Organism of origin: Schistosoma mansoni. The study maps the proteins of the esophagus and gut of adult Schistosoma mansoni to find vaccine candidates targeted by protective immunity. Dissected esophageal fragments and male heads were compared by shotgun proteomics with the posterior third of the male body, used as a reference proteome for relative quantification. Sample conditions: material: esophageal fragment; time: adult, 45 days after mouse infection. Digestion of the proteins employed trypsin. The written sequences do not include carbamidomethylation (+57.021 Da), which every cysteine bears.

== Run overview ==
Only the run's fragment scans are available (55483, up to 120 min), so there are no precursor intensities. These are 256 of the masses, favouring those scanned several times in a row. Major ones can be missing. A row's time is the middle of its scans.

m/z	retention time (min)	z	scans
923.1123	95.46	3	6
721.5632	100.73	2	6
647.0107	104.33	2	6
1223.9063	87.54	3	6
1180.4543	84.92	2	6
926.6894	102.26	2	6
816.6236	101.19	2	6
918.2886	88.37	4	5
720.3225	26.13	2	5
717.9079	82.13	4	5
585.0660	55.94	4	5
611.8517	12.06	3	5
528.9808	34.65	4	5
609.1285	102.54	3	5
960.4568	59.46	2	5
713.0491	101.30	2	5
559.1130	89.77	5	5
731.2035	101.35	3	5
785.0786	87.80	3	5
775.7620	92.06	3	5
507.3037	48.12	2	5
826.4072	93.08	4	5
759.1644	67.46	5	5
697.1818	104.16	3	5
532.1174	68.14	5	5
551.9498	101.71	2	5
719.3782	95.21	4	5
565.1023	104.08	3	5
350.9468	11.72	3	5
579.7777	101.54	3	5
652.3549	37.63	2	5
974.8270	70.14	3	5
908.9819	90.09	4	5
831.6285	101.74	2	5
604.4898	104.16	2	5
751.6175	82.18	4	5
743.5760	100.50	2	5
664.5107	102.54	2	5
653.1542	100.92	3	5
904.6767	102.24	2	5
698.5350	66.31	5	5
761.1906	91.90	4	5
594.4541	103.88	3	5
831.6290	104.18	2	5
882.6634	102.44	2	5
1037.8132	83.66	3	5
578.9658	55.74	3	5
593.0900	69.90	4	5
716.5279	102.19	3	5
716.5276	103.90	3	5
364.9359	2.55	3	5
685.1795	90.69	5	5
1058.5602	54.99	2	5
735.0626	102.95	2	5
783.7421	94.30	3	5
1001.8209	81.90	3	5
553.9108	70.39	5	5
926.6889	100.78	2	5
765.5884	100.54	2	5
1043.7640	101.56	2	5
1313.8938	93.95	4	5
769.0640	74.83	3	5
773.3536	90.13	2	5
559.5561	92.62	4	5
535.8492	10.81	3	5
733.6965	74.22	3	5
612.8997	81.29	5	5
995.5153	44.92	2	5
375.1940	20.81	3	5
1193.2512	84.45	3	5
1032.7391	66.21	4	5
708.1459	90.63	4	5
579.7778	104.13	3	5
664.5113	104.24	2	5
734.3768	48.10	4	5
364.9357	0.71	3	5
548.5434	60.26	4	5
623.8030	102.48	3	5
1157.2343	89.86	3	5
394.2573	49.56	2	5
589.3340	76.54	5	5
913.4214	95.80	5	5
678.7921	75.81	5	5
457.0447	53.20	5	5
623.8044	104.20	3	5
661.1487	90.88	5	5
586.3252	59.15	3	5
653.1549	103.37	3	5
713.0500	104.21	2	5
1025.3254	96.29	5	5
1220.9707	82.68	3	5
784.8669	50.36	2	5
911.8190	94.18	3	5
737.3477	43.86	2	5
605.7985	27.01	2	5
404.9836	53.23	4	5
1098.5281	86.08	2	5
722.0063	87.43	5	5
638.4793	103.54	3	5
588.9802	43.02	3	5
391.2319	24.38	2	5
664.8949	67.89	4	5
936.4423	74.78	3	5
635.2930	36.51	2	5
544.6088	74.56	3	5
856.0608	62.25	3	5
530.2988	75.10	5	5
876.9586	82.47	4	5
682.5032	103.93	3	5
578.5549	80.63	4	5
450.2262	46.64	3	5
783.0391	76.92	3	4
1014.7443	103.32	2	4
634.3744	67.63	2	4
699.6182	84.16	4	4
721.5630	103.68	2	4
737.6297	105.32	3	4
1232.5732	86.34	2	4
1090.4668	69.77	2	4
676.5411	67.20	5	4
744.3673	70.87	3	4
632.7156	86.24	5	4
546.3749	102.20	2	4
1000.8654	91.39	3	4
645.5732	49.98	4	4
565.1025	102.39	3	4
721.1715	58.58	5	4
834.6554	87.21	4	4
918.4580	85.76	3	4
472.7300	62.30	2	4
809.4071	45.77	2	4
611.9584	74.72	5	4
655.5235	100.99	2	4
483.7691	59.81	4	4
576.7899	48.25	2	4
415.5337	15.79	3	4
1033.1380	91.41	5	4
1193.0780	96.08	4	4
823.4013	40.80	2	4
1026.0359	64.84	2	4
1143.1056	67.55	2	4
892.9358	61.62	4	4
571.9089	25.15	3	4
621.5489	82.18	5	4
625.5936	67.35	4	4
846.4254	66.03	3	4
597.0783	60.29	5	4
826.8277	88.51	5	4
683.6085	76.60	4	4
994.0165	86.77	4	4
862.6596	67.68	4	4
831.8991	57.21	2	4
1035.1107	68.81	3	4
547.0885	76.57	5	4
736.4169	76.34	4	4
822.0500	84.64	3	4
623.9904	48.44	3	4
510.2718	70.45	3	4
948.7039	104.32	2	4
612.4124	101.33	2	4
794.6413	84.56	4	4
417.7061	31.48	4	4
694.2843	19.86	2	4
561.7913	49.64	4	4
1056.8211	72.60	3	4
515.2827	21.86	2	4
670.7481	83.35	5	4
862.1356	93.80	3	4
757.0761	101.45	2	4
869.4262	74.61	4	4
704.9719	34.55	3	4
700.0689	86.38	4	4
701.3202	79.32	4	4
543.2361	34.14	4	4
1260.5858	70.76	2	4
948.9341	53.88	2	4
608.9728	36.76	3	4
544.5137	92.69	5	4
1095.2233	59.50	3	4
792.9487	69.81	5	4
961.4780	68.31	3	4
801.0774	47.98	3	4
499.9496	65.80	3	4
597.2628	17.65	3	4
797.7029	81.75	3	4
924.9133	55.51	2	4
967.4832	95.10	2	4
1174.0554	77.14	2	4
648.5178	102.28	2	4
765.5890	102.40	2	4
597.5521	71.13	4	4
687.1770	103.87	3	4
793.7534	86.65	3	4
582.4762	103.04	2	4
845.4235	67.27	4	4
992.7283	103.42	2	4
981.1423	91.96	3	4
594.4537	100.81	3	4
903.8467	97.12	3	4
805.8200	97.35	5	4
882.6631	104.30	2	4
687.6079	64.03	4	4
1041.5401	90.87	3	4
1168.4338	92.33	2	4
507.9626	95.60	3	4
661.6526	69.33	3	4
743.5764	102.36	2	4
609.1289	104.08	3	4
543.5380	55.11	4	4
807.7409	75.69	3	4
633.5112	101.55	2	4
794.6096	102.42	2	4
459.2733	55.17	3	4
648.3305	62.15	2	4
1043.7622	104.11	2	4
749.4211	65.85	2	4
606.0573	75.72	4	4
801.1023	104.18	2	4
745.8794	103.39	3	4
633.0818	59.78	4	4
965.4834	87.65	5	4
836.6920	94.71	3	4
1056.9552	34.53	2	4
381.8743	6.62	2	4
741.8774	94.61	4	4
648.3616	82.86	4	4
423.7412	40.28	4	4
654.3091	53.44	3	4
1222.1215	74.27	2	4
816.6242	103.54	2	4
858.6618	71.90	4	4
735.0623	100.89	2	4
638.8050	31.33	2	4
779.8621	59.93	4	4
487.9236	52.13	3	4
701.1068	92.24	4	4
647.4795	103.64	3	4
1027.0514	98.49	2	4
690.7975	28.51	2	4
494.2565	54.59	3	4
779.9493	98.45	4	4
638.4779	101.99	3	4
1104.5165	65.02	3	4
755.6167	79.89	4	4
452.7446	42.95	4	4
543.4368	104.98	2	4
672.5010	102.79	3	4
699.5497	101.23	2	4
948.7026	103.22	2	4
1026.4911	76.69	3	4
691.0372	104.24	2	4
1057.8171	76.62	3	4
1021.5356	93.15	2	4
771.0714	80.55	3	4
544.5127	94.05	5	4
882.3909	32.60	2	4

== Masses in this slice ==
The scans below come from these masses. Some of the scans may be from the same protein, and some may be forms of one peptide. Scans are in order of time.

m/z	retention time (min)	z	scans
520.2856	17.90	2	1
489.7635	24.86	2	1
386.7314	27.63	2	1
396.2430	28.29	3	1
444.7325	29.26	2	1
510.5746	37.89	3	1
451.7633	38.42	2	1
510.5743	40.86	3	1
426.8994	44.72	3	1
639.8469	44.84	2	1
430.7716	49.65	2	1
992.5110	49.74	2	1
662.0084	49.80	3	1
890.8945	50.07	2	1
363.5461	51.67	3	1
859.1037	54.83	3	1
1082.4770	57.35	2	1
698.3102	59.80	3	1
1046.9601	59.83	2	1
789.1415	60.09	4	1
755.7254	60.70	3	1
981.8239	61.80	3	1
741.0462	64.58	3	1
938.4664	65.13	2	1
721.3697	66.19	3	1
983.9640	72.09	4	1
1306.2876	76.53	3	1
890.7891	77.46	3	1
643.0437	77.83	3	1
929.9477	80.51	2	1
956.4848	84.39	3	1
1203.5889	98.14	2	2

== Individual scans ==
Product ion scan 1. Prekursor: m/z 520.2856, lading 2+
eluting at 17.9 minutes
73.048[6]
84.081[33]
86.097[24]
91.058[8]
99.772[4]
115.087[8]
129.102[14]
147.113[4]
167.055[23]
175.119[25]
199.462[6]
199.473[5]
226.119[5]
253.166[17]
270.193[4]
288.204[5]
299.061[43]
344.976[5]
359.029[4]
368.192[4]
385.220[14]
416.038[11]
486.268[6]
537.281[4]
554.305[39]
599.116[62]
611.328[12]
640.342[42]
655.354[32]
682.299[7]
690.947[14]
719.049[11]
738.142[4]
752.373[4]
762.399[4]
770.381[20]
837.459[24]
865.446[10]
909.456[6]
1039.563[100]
Annotated peaks: precursor 1039.56, b6 640.34, y5 554.31, y6 655.35, y1 175.12, a8 837.46, immonium L/I 86.10, y7 770.38, b2-NH3 253.17, b3 385.22, b8 865.45, b4 486.27, y8-NH3 909.46, b3-NH3 368.19, y7-H2O 752.37, y5-NH3 537.28, b2 270.19
Top hit: LRDTPGPQR
Estimated probability: 99%

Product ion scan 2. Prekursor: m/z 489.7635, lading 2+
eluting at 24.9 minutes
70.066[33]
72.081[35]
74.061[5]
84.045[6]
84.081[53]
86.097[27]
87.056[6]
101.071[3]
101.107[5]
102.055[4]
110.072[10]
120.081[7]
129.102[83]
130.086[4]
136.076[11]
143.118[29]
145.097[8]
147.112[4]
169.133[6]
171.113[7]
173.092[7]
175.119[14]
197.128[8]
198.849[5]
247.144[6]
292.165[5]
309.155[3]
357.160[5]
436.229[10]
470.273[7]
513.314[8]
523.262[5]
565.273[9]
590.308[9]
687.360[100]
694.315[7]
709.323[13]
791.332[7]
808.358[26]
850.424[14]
Annotated peaks: y6 687.36, immonium K-NH3 84.08, immonium V 72.08, immonium P 70.07, y1 175.12, y7 850.42, immonium Y 136.08, y5 590.31, b4-H2O 470.27, b2 292.17, a1 101.11, int. PVC 357.16
Top hit: KYPVCVGR
Estimated probability: 98%

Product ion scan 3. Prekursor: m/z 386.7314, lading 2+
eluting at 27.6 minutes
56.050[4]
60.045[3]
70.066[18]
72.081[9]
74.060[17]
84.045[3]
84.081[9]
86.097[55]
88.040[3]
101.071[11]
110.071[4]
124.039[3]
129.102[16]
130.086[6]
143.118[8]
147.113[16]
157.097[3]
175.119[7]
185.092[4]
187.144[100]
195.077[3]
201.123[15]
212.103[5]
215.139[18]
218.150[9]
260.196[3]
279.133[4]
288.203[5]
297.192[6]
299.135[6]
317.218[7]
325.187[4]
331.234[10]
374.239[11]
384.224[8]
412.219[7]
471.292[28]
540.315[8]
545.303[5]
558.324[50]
Annotated peaks: a2 187.14, immonium L/I 86.10, y6 558.32, y5 471.29, immonium P 70.07, b2 215.14, a1 74.06, y1 147.11, y1-H2O 129.10, int. LS 201.12, y4 374.24, immonium K-NH3 84.08, y6-H2O 540.32, y3 317.22, y1-NH3 130.09, int. SPGG 299.14, int. PGG 212.10, int. SP 185.09, int. PGGL 325.19, int. SP-CO 157.10, immonium S 60.05, y2 260.20
Top hit: TLSPGGLK
Estimated probability: 99%

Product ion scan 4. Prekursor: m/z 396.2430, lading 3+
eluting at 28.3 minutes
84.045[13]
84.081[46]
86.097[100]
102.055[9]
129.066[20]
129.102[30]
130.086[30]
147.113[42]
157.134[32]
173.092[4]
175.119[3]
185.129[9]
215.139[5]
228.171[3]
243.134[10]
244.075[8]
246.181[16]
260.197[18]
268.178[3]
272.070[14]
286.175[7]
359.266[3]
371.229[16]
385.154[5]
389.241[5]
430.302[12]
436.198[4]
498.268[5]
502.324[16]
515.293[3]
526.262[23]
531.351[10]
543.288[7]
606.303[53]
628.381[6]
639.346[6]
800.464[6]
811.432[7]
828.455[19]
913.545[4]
Annotated peaks: immonium L/I 86.10, immonium K-NH3 84.08, y1 147.11, int. AI-CO 157.13, y1-NH3 130.09, y1-H2O 129.10, b4-NH3 526.26, b7 828.46, y2 246.18, immonium E-H2O 84.05, y4 430.30, y5 531.35, int. EL 243.13, int. AI 185.13, immonium E 102.06, b7-NH3 811.43, b4 543.29, int. LTA 286.18, b5-NH3 639.35, a7 800.46, int. LT 215.14, int. TA 173.09, y3 359.27, b2-NH3 268.18, y2-H2O 228.17, a4 515.29
Top hit: KREELTAIVK
Estimated probability: 99%

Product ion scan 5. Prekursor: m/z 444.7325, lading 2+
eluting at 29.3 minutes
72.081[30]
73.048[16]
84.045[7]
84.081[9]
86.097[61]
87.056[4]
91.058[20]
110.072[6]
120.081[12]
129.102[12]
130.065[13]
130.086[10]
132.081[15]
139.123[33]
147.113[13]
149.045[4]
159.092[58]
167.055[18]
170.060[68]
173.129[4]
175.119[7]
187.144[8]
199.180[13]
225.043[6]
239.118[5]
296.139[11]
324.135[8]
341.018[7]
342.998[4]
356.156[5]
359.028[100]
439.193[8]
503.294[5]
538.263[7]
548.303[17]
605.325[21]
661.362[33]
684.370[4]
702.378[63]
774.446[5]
Annotated peaks: y7 702.38, immonium W 159.09, immonium V 72.08, y6 605.33, y5 548.30, y1 147.11, y1-H2O 129.10, y1-NH3 130.09, immonium K-NH3 84.08, int. PGSN 356.16, y7-H2O 684.37, immonium N 87.06
Top hit: WPGSNTVK
Estimated probability: 99%

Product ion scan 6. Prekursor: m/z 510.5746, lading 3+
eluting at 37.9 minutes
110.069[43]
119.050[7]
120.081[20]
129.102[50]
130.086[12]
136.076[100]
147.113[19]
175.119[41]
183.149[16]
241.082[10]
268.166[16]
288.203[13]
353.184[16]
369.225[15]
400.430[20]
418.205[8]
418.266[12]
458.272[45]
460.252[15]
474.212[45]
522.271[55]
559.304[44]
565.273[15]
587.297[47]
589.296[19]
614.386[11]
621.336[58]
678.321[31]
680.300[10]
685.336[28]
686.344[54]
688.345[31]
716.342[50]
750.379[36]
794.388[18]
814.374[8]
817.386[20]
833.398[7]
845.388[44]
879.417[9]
Annotated peaks: immonium Y 136.08, y5-CH4SO 621.34, y4 522.27, b6 716.34, b5 587.30, b4 474.21, y4-CH4SO 458.27, a5 559.30, b7 845.39, y1 175.12, y6-CH4SO 750.38, a6 688.35, y5 685.34, a7 817.39, y2 288.20, y7-CH4SO 879.42, y6 814.37
Top hit: MREGIEEYSM[Oxidation]LR
Estimated probability: 99%

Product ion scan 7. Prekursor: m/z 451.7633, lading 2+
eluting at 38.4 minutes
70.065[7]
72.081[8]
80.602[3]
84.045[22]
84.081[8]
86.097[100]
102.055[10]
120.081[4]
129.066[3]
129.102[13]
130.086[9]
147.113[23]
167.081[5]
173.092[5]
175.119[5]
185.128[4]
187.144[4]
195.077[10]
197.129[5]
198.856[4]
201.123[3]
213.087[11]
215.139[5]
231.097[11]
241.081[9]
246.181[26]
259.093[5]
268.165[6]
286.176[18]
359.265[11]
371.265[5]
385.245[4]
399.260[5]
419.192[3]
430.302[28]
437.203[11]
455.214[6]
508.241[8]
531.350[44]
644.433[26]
Relative to scan 4, this peptide measures about 284.20 Da lighter. Recurring here: scan 4's y1, y2, y3, y4 and y5. Moved by the same mass: scan 4's b4 to 259.09 (b2 here).
Annotated peaks: immonium L/I 86.10, y5 531.35, y4 430.30, y2 246.18, y6 644.43, y1 147.11, immonium E-H2O 84.05, int. LTA 286.18, y1-H2O 129.10, y3 359.27, a2 231.10, a1 102.06, b2-H2O 241.08, y1-NH3 130.09, immonium K-NH3 84.08, immonium V 72.08, int. LTA-H2O 268.17, b4-H2O 455.21, b2 259.09, int. TA 173.09, int. LTAI 399.26, int. LT 215.14, int. LT-H2O 197.13, int. AI 185.13, int. TAIV 385.25, int. LT-CO 187.14
Top hit: EELTAIVK
Estimated probability: 99%

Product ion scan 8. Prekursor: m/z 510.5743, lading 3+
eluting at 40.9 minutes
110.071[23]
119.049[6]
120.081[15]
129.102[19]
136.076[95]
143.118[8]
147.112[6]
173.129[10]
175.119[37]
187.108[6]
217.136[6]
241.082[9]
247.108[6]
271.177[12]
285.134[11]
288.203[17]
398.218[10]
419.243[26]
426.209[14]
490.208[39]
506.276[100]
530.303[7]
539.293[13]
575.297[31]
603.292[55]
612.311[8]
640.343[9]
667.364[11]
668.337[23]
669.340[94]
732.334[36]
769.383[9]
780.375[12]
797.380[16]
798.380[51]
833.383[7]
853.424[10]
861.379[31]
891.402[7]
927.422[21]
Annotated peaks: y4 506.28, immonium Y 136.08, y5 669.34, b5 603.29, y6 798.38, b4 490.21, y1 175.12, b6 732.33, b7 861.38, a5 575.30, y3 419.24, b6-CH4SO 668.34, y7 927.42, y2 288.20, b7-CH4SO 797.38, b4-CH4SO 426.21, b5-CH4SO 539.29, y6-H2O 780.38, y2-NH3 271.18, a7 833.38
Top hit: M[Oxidation]REGIEEYSMLR
Estimated probability: 99%
Likely also present: FHLVDVSTESAGEHIQNR, charge 4, m/z 510.50; its peaks: b2 285.13, b3 398.22, y4 530.30, b5 612.31, y5 667.36, y7 853.42

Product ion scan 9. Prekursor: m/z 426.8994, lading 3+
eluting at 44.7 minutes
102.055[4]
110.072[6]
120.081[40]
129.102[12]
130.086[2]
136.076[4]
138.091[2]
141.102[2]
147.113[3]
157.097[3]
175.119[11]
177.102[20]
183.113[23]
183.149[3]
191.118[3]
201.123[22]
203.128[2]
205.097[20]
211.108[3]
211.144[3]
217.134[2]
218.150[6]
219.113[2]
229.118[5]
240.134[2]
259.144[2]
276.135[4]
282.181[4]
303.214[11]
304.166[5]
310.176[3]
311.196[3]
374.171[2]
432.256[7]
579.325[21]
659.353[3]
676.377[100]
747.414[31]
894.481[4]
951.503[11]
Annotated peaks: y5 676.38, immonium F 120.08, y6 747.41, a2 201.12, y4 579.33, int. GF 205.10, int. GF-CO 177.10, int. VG-CO 129.10, y1 175.12, y2 303.21, y8 951.50, y3 432.26, int. VGF 304.17, b2 229.12, a1 102.06, y7 894.48, int. GFA 276.14, y5-NH3 659.35, b2-H2O 211.11, b3-H2O 310.18, int. VG 157.10, int. FA-CO 191.12, int. PFE 374.17, int. FA 219.11
Top hit: EVVGFAPFEKR
Estimated probability: 99%

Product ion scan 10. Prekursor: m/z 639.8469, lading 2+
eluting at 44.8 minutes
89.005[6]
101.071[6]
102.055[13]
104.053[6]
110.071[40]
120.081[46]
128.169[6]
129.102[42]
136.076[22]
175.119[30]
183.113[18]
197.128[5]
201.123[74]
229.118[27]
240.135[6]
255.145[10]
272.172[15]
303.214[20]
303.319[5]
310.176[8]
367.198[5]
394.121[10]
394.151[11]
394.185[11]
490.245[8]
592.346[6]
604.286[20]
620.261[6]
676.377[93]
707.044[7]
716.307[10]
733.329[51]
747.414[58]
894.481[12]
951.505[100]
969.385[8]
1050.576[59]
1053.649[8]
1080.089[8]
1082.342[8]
Same neutral mass as scan 9, at another charge and at about the same time. The peaks in common include scan 9's b2, y1, y2, y5, y6, y7 and y8.
Annotated peaks: y8 951.51, y5 676.38, a2 201.12, y9 1050.58, y6 747.41, immonium F 120.08, y1 175.12, b2 229.12, y2 303.21, a1 102.06, y7 894.48, b3-H2O 310.18, b4-H2O 367.20
Top hit: EVVGFAPFEKR
Estimated probability: 99%

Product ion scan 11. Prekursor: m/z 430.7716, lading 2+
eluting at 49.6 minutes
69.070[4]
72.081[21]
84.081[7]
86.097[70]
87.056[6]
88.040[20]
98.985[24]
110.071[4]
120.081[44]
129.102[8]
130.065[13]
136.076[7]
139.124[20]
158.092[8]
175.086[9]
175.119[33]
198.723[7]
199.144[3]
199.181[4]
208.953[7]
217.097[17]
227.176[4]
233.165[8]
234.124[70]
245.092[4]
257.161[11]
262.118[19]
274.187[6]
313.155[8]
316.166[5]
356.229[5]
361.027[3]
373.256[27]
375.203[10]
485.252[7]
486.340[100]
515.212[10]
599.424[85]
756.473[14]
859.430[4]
Annotated peaks: y4 486.34, y5 599.42, a2 234.12, immonium L/I 86.10, immonium F 120.08, y1 175.12, y3 373.26, immonium V 72.08, b2 262.12, y2-NH3 257.16, b3 375.20, y1-NH3 158.09, y2 274.19, a1 87.06, y3-NH3 356.23, int. II-CO 199.18, int. II 227.18, b2-NH3 245.09, int. VV 199.14
Top hit: NFIIVVR
Estimated probability: 99%

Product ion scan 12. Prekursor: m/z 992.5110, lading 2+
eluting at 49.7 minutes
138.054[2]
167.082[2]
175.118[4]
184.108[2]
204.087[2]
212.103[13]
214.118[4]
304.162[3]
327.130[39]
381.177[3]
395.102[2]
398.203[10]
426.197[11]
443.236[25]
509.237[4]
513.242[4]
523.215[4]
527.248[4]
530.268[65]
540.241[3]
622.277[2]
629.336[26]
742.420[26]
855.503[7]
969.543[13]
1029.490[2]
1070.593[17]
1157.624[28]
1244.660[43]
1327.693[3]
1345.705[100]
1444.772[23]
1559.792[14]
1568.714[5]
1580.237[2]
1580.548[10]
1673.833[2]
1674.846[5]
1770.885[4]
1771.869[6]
Annotated peaks: y13 1345.71, y5 530.27, y12 1244.66, int. PND 327.13, y11 1157.62, y7 742.42, y6 629.34, y4 443.24, y14 1444.77, y10 1070.59, y15 1559.79, y9 969.54, int. NP 212.10, int. PNDV 426.20, int. VSPN 398.20, y8 855.50, y1 175.12, int. PNDVT 527.25, b2 214.12, b5-NH3 523.22, y17 1770.89, y5-NH3 513.24, b5 540.24, y13-H2O 1327.69, y16 1673.83, int. NP-CO 184.11, b6-NH3 622.28
Top hit: VNPNDVTSSTNLLVSPNGR
Estimated probability: 99%

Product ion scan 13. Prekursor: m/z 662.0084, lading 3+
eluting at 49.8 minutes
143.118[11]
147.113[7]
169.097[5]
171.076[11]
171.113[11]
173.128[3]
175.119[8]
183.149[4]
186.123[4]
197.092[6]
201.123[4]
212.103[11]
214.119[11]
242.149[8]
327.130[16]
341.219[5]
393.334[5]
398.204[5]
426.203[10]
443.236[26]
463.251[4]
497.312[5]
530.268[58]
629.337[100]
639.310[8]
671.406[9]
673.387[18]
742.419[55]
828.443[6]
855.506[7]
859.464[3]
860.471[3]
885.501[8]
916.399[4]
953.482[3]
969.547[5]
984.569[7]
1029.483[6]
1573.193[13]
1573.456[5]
Same neutral mass as scan 12, in a different charge state and at about the same time. Shared peaks include that scan's b2, y1, y4, y5, y6, y7, y8 and y9.
Annotated peaks: y6 629.34, y5 530.27, y7 742.42, y4 443.24, int. PND 327.13, b2 214.12, int. NP 212.10, y1 175.12, b6 639.31, y8 855.51, b2-NH3 197.09, int. NLL 341.22, y9 969.55, int. VSPN 398.20, a2 186.12, int. VT 201.12, int. VT-CO 173.13
Top hit: VNPNDVTSSTNLLVSPNGR
Estimated probability: 99%

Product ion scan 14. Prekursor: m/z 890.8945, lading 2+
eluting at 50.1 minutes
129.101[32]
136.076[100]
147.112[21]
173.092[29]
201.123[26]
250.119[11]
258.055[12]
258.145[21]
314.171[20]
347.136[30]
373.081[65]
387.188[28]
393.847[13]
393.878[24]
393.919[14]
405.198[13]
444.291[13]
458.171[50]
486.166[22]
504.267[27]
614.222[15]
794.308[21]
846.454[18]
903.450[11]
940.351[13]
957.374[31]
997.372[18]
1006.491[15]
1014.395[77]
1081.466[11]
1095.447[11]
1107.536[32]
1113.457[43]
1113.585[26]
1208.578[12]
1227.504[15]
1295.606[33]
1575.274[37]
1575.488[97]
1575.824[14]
Annotated peaks: immonium Y 136.08, b8 1014.40, b9 1113.46, b7 957.37, y2-H2O 173.09, b6 794.31, b8-NH3 997.37, b10 1227.50, b5-NH3 614.22, b7-NH3 940.35, b9-H2O 1095.45
Top hit: QYHSDYYGVNYSIAT
Estimated probability: 90%

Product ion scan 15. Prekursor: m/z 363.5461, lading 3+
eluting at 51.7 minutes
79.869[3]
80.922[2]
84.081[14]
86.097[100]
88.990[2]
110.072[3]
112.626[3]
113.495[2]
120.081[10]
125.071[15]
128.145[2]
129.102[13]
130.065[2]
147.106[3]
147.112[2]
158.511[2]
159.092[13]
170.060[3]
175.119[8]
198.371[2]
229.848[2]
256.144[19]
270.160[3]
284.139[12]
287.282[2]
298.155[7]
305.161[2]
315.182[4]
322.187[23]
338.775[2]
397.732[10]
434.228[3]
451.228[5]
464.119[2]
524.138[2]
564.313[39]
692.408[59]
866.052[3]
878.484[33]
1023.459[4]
Annotated peaks: immonium L/I 86.10, y5 692.41, y4 564.31, y6 878.48, y2 322.19, int. PW-CO 256.14, immonium K-NH3 84.08, immonium W 159.09, int. PW 284.14, immonium F 120.08, y1 175.12, y3 451.23, int. WK 315.18, y2-NH3 305.16
Top hit: IPWKLEFR
Estimated probability: 99%

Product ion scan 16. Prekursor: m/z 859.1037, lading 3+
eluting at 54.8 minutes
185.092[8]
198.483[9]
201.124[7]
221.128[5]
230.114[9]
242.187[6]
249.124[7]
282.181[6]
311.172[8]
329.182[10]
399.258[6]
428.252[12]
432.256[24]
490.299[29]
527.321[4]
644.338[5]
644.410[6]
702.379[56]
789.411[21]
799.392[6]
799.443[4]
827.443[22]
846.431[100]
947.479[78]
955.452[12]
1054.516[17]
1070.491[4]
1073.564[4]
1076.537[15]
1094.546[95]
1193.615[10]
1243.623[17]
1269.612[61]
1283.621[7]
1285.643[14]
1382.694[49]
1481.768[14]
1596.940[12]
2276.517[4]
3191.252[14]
Annotated peaks: y8 846.43, y10 1094.55, y9 947.48, b11 1269.61, y6 702.38, b12 1382.69, y4 490.30, b7 827.44, y7 789.41, y10-H2O 1076.54, b13 1481.77, b4 428.25, b3 329.18, y11 1193.62, int. TQ 230.11, b3-H2O 311.17, int. PS 185.09, b2 201.12, int. FT 249.12, int. FT-CO 221.13, a7 799.44, b5 527.32
Top hit: VTQVVYHPSEELVFTGSPDTTLR
Estimated probability: 99%

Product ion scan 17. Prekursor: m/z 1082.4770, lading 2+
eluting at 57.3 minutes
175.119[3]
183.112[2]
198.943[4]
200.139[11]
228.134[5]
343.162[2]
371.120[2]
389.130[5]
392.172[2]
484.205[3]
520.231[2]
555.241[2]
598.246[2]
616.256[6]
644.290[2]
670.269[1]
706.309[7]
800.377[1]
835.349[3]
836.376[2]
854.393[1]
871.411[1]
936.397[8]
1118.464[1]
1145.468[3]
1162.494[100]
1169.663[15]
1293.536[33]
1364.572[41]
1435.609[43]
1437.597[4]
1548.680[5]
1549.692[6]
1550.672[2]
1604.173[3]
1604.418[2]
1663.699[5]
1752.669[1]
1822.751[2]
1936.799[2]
Annotated peaks: y9 1162.49, y12 1435.61, y11 1364.57, y10 1293.54, a2 200.14, y7 936.40, y5 706.31, y13+i 1549.69, b6 616.26, b2 228.13, y13 1548.68, int. DGTD 389.13, b5-NH3 484.21, y1 175.12, y6 835.35, y9-NH3 1145.47, y3 392.17, b3 343.16, y17 1936.80, b6-H2O 598.25, y4 520.23, b9-NH3 854.39, b9 871.41, b8 800.38
Top hit: NIDGTDIAAMPETEWQGCR
Estimated probability: 99%

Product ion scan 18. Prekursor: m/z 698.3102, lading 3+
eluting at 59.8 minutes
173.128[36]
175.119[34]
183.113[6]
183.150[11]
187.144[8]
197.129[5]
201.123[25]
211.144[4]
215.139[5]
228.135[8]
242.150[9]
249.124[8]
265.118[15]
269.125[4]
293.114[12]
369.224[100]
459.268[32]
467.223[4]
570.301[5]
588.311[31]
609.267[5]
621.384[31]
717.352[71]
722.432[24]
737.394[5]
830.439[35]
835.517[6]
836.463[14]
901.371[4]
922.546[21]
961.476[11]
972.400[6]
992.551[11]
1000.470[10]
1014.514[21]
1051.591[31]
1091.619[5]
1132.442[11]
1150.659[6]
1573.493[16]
Annotated peaks: y6 717.35, y7 830.44, y1 175.12, y4 459.27, y5 588.31, b10 1132.44, y8 961.48, b9 972.40, b6 609.27, y5-H2O 570.30, b8 901.37
Top hit: GPGAYYYEACMLEEGQVR
Estimated probability: 99%

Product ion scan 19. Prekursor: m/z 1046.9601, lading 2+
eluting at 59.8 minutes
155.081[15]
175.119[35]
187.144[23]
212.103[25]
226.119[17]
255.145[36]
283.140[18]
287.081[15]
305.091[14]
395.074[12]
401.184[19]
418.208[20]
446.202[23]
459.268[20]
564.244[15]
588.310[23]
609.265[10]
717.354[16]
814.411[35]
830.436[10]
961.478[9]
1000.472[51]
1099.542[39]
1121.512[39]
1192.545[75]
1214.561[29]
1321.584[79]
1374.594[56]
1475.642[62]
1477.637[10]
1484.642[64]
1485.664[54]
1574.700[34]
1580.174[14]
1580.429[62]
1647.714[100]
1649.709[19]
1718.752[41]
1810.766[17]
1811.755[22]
Same neutral mass as scan 18, at another charge and at about the same time. The peaks in common include scan 18's b6, y1, y4, y5, y6, y7 and y8.
Annotated peaks: y13 1647.71, y11 1321.58, y10 1192.55, y12 1484.64, y9 1121.51, a4 255.15, y1 175.12, b3 212.10, y5 588.31, b5 446.20, y14+i 1811.76, y4 459.27, a5 418.21, b4 283.14, y14 1810.77, int. PGA 226.12, y6 717.35, b2 155.08, y7 830.44, b6 609.27, y8 961.48
Top hit: GPGAYYYEACMLEEGQVR
Estimated probability: 99%

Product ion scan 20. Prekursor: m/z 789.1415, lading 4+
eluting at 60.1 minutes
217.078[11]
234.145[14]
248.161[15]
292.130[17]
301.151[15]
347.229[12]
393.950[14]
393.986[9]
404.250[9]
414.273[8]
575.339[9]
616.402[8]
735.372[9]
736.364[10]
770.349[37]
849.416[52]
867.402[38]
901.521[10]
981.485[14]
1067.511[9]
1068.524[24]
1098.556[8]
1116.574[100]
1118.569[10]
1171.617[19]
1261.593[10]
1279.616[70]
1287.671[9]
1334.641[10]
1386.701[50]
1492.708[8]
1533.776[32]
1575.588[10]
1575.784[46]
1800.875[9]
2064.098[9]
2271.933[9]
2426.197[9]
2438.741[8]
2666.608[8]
Annotated peaks: y10 1116.57, y7 849.42, y2 234.15, y3 347.23, y12 1334.64, y6 735.37, y5 575.34, y10-H2O 1098.56, y14 1492.71
Top hit: AISEYQQLANHVGLHSASMPGINCLDISK
Estimated probability: 90%

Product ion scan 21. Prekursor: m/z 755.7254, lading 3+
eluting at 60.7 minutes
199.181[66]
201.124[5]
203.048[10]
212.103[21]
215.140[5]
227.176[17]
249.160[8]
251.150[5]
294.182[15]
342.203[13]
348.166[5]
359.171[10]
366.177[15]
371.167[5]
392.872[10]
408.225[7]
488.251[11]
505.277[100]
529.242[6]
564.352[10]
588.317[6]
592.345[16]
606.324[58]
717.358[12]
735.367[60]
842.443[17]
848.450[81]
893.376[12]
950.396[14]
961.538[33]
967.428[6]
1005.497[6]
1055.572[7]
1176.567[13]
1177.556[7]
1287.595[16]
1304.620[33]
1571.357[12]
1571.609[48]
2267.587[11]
Annotated peaks: y4 505.28, y7 848.45, a2 199.18, y6 735.37, y5 606.32, y8 961.54, b11 1304.62, int. PN 212.10, b2 227.18, b7 842.44, b5 592.35, b11-NH3 1287.60, y2 294.18, int. DIH 366.18, b3 342.20, b10 1176.57, y6-H2O 717.36, y4-NH3 488.25, a5 564.35, int. PNF 359.17, y3 408.23, y5-H2O 588.32, b8 1005.50, int. DIHY 529.24, int. IH 251.15
Top hit: LIDIHYSYNGQLLETPNFK
Estimated probability: 99%

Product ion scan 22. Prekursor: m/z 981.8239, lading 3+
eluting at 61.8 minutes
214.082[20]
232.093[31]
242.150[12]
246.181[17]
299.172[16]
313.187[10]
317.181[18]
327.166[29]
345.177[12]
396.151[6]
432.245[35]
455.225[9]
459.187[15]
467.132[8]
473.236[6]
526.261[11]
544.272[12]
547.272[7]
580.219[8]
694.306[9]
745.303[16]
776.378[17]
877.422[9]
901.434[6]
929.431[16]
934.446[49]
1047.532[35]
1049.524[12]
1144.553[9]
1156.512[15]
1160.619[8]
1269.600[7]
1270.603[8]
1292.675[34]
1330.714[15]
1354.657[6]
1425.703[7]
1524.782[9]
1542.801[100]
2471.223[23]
Annotated peaks: y16 1542.80, y10 934.45, y4 432.25, y11 1047.53, b3 232.09, b4-H2O 327.17, y24 2471.22, b3-H2O 214.08, a4 317.18, y2 246.18, y8 776.38, y14 1330.71, b4 345.18, int. IQ 242.15, b6 544.27, b6-H2O 526.26, int. IQA 313.19, b5-H2O 455.23, y16-H2O 1524.78, y9 877.42, y12 1160.62, y5 547.27, b5 473.24
Top hit: SGSIQALTCAQFHPDGLILGTGTADGEVK
Estimated probability: 99%

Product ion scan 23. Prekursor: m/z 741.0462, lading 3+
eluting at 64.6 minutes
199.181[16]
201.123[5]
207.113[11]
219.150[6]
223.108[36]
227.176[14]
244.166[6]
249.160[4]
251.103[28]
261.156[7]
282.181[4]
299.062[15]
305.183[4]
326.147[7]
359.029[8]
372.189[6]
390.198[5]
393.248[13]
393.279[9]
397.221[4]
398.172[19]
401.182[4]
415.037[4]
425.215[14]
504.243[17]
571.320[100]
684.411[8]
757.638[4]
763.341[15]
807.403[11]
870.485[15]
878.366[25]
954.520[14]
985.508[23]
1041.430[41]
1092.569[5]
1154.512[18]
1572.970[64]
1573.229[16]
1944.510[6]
Annotated peaks: y8 1041.43, y7 878.37, y9 1154.51, y4 504.24, a2 199.18, y6 763.34, b10 954.52, b2 227.18, y2 261.16, y3-H2O 372.19, y3 390.20
Top hit: ILLAQSGVDGIIYDCVNENK
Estimated probability: 90%

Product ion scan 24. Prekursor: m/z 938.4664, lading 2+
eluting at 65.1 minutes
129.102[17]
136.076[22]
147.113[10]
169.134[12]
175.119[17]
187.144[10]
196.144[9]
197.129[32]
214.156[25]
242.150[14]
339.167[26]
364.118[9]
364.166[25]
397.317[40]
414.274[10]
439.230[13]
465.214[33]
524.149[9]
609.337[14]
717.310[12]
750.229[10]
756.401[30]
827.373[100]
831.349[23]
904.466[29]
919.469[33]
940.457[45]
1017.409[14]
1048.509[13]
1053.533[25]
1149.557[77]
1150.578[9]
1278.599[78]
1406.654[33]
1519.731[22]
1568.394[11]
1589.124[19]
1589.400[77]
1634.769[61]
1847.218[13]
Annotated peaks: y10 1278.60, y9 1149.56, y13 1634.77, y11 1406.65, y7 919.47, y6 756.40, b3-H2O 339.17, a2 214.16, immonium Y 136.08, y12 1519.73, y1 175.12, b2 242.15, y5 609.34, y3 439.23, y8 1048.51
Top hit: QLDLQETEYFGLTYR
Estimated probability: 90%
Likely also present: VPSCCLNGECTM[Oxidation]DFALLSFQTGCK, charge 3, m/z 937.73; its peaks: y1 147.11, b2 197.13, y3 364.17, y4 465.21, b6 717.31, y7 827.37, b7 831.35, y8 940.46, b9 1017.41, y9 1053.53

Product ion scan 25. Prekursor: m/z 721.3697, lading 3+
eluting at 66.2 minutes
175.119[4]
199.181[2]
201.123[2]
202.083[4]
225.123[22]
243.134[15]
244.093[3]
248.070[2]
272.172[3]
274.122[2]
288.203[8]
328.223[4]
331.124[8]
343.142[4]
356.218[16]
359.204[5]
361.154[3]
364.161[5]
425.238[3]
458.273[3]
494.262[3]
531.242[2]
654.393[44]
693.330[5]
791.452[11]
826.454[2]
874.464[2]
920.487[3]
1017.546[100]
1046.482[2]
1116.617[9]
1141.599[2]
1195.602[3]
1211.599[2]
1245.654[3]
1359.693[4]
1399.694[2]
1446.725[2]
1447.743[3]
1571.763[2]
Annotated peaks: y9 1017.55, y6 654.39, b2-H2O 225.12, b3 356.22, b2 243.13, y7 791.45, y10 1116.62, int. SNE 331.12, y3 359.20, int. PEH 364.16, a3 328.22, y12 1359.69, y1 175.12, int. LCS-H2O 343.14, int. SN 202.08, y8 920.49, y4 458.27, y2 272.17, int. NE 244.09, y11 1245.65, int. LCS 361.15, int. LC 274.12, int. SL 201.12, y13 1446.73, int. CS 248.07, b9 1046.48
Top hit: [Acetyl]-SLLCSLSNEVPEHPVVSPR
Estimated probability: 99%

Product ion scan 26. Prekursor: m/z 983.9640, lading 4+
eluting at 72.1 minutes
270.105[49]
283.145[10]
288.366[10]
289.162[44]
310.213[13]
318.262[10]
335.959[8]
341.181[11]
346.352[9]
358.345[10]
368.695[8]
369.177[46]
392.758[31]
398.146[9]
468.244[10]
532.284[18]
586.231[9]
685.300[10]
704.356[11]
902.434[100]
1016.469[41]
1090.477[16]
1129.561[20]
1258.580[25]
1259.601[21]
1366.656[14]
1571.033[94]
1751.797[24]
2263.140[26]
Annotated peaks: y8 902.43, int. VPGD 369.18, y2 289.16, y9 1016.47, b11 1258.58, y15 1751.80, y10 1129.56, y4 532.28, y25²⁺ 1366.66, int. PIV 310.21, int. PGDVV 468.24
Top hit: FIYANNSIDYGM[Oxidation]PIVPGDVVGCYLEINPSADKDNR
Estimated probability: 60%
Also possible: other (confidence 40%)

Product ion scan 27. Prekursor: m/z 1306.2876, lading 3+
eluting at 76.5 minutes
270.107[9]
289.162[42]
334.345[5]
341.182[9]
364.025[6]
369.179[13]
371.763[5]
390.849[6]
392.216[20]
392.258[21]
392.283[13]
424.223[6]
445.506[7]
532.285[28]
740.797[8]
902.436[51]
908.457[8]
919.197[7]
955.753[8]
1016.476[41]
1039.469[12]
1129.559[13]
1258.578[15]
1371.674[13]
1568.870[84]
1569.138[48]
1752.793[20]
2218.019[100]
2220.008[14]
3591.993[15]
Annotated peaks: y8 902.44, y2 289.16, y9 1016.48, y4 532.29, b11 1258.58, y10 1129.56, int. VPGD 369.18, int. PGD 270.11, b3 424.22
Top hit: FIYANNSIDYGMPIVPGDVVGCYLEINPSADKDNR
Estimated probability: 60%
Also possible: other (confidence 40%)

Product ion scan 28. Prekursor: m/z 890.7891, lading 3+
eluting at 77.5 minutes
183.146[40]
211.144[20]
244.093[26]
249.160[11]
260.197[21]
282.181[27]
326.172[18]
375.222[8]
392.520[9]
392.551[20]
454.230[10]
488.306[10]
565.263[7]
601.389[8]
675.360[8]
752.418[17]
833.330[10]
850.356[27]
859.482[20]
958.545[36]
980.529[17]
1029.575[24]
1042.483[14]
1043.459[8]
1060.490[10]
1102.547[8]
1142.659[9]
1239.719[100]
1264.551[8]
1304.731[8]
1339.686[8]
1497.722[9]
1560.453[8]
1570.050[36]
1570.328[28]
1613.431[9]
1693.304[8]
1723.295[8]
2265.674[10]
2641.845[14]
Annotated peaks: y11 1239.72, y8 958.55, int. PLA 282.18, b8 850.36, int. EN 244.09, y9 1029.58, y2 260.20, int. PI 211.14, y7 859.48, int. DPI 326.17, b10-H2O 1042.48, a2 249.16, int. PIDQ 454.23, y4 488.31, b8-NH3 833.33, b10 1060.49, y10 1142.66, b10-NH3 1043.46, y3 375.22, y5 601.39
Top hit: YLGENGTDPIDQQPLAVEELIDIK
Estimated probability: 90%

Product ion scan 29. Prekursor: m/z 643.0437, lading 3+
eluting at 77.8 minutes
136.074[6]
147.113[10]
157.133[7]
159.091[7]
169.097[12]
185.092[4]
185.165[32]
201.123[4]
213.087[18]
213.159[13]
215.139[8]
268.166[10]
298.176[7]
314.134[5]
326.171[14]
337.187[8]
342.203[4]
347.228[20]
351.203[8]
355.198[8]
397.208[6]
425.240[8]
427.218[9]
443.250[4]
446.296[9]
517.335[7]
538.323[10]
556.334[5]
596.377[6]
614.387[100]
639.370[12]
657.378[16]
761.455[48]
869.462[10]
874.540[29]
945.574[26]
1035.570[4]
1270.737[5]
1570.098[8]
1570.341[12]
Annotated peaks: y6 614.39, y7 761.46, a2 185.17, y8 874.54, y9 945.57, y3 347.23, int. PD 213.09, b6 657.38, int. PDI 326.17, b2 213.16, int. PA 169.10, b6-H2O 639.37, b5-H2O 538.32, y1 147.11, int. PAV 268.17, b8 869.46, int. LTPD 427.22, y4 446.30, y4-NH3²⁺ 215.14, b4-H2O 425.24, int. PAVS 355.20, y5 517.34, int. PDIA 397.21, y6-H2O 596.38, y12 1270.74, int. TPD 314.13, b5 556.33, b10-H2O 1035.57, b4 443.25, b3 342.20, int. PD-CO 185.09, int. SL 201.12
Top hit: LVETLTPDIALFPAVSLK
Estimated probability: 99%

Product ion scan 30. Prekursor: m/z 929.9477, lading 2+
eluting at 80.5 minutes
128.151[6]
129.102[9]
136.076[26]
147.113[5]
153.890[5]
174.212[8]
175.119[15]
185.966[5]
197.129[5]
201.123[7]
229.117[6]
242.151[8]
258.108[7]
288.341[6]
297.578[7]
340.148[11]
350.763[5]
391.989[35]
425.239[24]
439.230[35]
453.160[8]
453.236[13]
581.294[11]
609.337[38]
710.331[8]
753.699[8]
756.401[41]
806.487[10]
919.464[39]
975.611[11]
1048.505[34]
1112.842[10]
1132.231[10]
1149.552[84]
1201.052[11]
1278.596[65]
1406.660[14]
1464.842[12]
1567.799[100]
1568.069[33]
Against scan 24, this peptide measures about 17.04 Da lighter. The peaks in common include that scan's y3, y5, y6, y7, y8, y9, y10 and y11.
Annotated peaks: y9 1149.55, y10 1278.60, y6 756.40, y7 919.46, y5 609.34, y3 439.23, y8 1048.51, immonium Y 136.08, a4 425.24, y1 175.12, y11 1406.66, b4 453.24, b5 581.29, b3 340.15, b6 710.33, int. LQ 242.15, int. QE 258.11, int. LD-CO 201.12, int. LD 229.12, a2 197.13
Top hit: [Gln->pyro-Glu]-QLDLQETEYFGLTYR
Estimated probability: 99%

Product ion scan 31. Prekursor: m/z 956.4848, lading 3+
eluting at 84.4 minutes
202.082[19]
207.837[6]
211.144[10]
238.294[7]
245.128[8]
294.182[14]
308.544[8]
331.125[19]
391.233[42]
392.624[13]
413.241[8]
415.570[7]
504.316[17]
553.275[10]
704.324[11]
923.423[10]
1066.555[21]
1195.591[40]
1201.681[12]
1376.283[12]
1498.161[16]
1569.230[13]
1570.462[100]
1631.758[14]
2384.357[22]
Annotated peaks: y3 391.23, y10 1195.59, y9 1066.56, b2 202.08, b3 331.13, y4 504.32, y2 294.18, b6 704.32
Top hit: SNEPIYPAASLVDTTLELNYGDLPFK
Estimated probability: 90%

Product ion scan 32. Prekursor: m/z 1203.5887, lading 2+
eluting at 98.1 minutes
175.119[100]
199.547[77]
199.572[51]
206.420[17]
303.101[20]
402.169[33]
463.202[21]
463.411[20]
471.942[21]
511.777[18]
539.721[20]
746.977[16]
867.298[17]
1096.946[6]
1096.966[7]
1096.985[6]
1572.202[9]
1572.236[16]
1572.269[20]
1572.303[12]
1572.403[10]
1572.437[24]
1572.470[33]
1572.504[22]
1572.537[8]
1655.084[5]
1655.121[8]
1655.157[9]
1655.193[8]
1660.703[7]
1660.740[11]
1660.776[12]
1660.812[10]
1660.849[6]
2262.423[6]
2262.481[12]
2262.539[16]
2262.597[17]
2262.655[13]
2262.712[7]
Annotated peaks: none
Top hit: none found

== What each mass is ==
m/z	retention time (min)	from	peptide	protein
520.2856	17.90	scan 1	LRDTPGPQR	SPRY domain containing protein (A0A3Q0KUE6)
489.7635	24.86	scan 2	KYPVCVGR	Large ribosomal subunit protein eL36 (Q15ET2)
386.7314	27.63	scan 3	TLSPGGLK	SPRY domain containing protein (A0A3Q0KUE6)
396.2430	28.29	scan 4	KREELTAIVK	Large ribosomal subunit protein eL36 (Q15ET2)
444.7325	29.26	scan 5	WPGSNTVK	SPRY domain containing protein (A0A3Q0KUE6)
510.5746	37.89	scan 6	MREGIEEYSM[Oxidation]LR	Tetraspanin (Q86D97)
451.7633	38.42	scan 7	EELTAIVK	Large ribosomal subunit protein eL36 (Q15ET2)
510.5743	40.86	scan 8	M[Oxidation]REGIEEYSMLR	Tetraspanin (Q86D97)
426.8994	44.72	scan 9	EVVGFAPFEKR	Large ribosomal subunit protein eL36 (Q15ET2)
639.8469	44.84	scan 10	EVVGFAPFEKR	Large ribosomal subunit protein eL36 (Q15ET2)
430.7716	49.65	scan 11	NFIIVVR	SPRY domain containing protein (A0A3Q0KUE6)
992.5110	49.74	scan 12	VNPNDVTSSTNLLVSPNGR	SPRY domain containing protein (A0A3Q0KUE6)
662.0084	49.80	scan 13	VNPNDVTSSTNLLVSPNGR	SPRY domain containing protein (A0A3Q0KUE6)
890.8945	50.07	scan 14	QYHSDYYGVNYSIAT	Tetraspanin (Q86D97)
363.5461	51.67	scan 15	IPWKLEFR	SPRY domain containing protein (A0A3Q0KUE6)
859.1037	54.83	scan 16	VTQVVYHPSEELVFTGSPDTTLR	Pre-mRNA-processing factor 19 (A0A5K4F9L9)
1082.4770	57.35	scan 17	NIDGTDIAAMPETEWQGCR	SPRY domain containing protein (A0A3Q0KUE6)
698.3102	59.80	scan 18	GPGAYYYEACMLEEGQVR	SPRY domain containing protein (A0A3Q0KUE6)
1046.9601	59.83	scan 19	GPGAYYYEACMLEEGQVR	SPRY domain containing protein (A0A3Q0KUE6)
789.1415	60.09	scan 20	AISEYQQLANHVGLHSASMPGINCLDISK	Pre-mRNA-processing factor 19 (A0A5K4F9L9)
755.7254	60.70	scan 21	LIDIHYSYNGQLLETPNFK	SPRY domain containing protein (A0A3Q0KUE6)
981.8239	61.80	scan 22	SGSIQALTCAQFHPDGLILGTGTADGEVK	Pre-mRNA-processing factor 19 (A0A5K4F9L9)
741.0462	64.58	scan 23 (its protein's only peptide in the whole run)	ILLAQSGVDGIIYDCVNENK	Glycerophosphocholine phosphodiesterase (A0A3Q0KRM7) (rests on one peptide)
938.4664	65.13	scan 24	QLDLQETEYFGLTYR	SPRY domain containing protein (A0A3Q0KUE6)
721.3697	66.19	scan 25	[Acetyl]-SLLCSLSNEVPEHPVVSPR	Pre-mRNA-processing factor 19 (A0A5K4F9L9)
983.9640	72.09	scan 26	FIYANNSIDYGM[Oxidation]PIVPGDVVGCYLEINPSADKDNR (uncertain)	SPRY domain containing protein (A0A3Q0KUE6), if the peptide is right
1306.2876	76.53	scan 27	FIYANNSIDYGMPIVPGDVVGCYLEINPSADKDNR (uncertain)	SPRY domain containing protein (A0A3Q0KUE6), if the peptide is right
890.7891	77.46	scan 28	YLGENGTDPIDQQPLAVEELIDIK	Pre-mRNA-processing factor 19 (A0A5K4F9L9)
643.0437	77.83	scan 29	LVETLTPDIALFPAVSLK	SPRY domain containing protein (A0A3Q0KUE6)
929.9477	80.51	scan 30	[Gln->pyro-Glu]-QLDLQETEYFGLTYR	SPRY domain containing protein (A0A3Q0KUE6)
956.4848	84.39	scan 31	SNEPIYPAASLVDTTLELNYGDLPFK	SPRY domain containing protein (A0A3Q0KUE6)
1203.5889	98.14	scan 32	unassigned	-

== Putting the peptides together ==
- Scans 1, 3, 5, 11, 12, 13, 15, 17, 18, 19, 21, 24, 29, 30 and 31: 12 peptides of SPRY domain containing protein (A0A3Q0KUE6). These scans cover residues 131-145, 167-174, 338-344, 360-367, 410-418, 555-573, 580-597, 672-708, 756-774, 902-927 and 951-958 of its 1161 residues. Scans 26 and 27 may belong here too.
- Scans 2, 4, 7, 9 and 10: 4 peptides of Large ribosomal subunit protein eL36 (Q15ET2). These scans cover residues 6-13, 48-58 and 88-97 of its 102 residues.
- Scans 6, 8 and 14: 2 peptides of Tetraspanin (Q86D97). These scans cover residues 121-132 and 233-247 of its 247 residues.
- Scans 16, 20, 22, 25 and 28: 5 peptides of Pre-mRNA-processing factor 19 (A0A5K4F9L9). These scans cover residues 2-20, 33-56, 224-252, 288-310 and 371-399 of its 534 residues.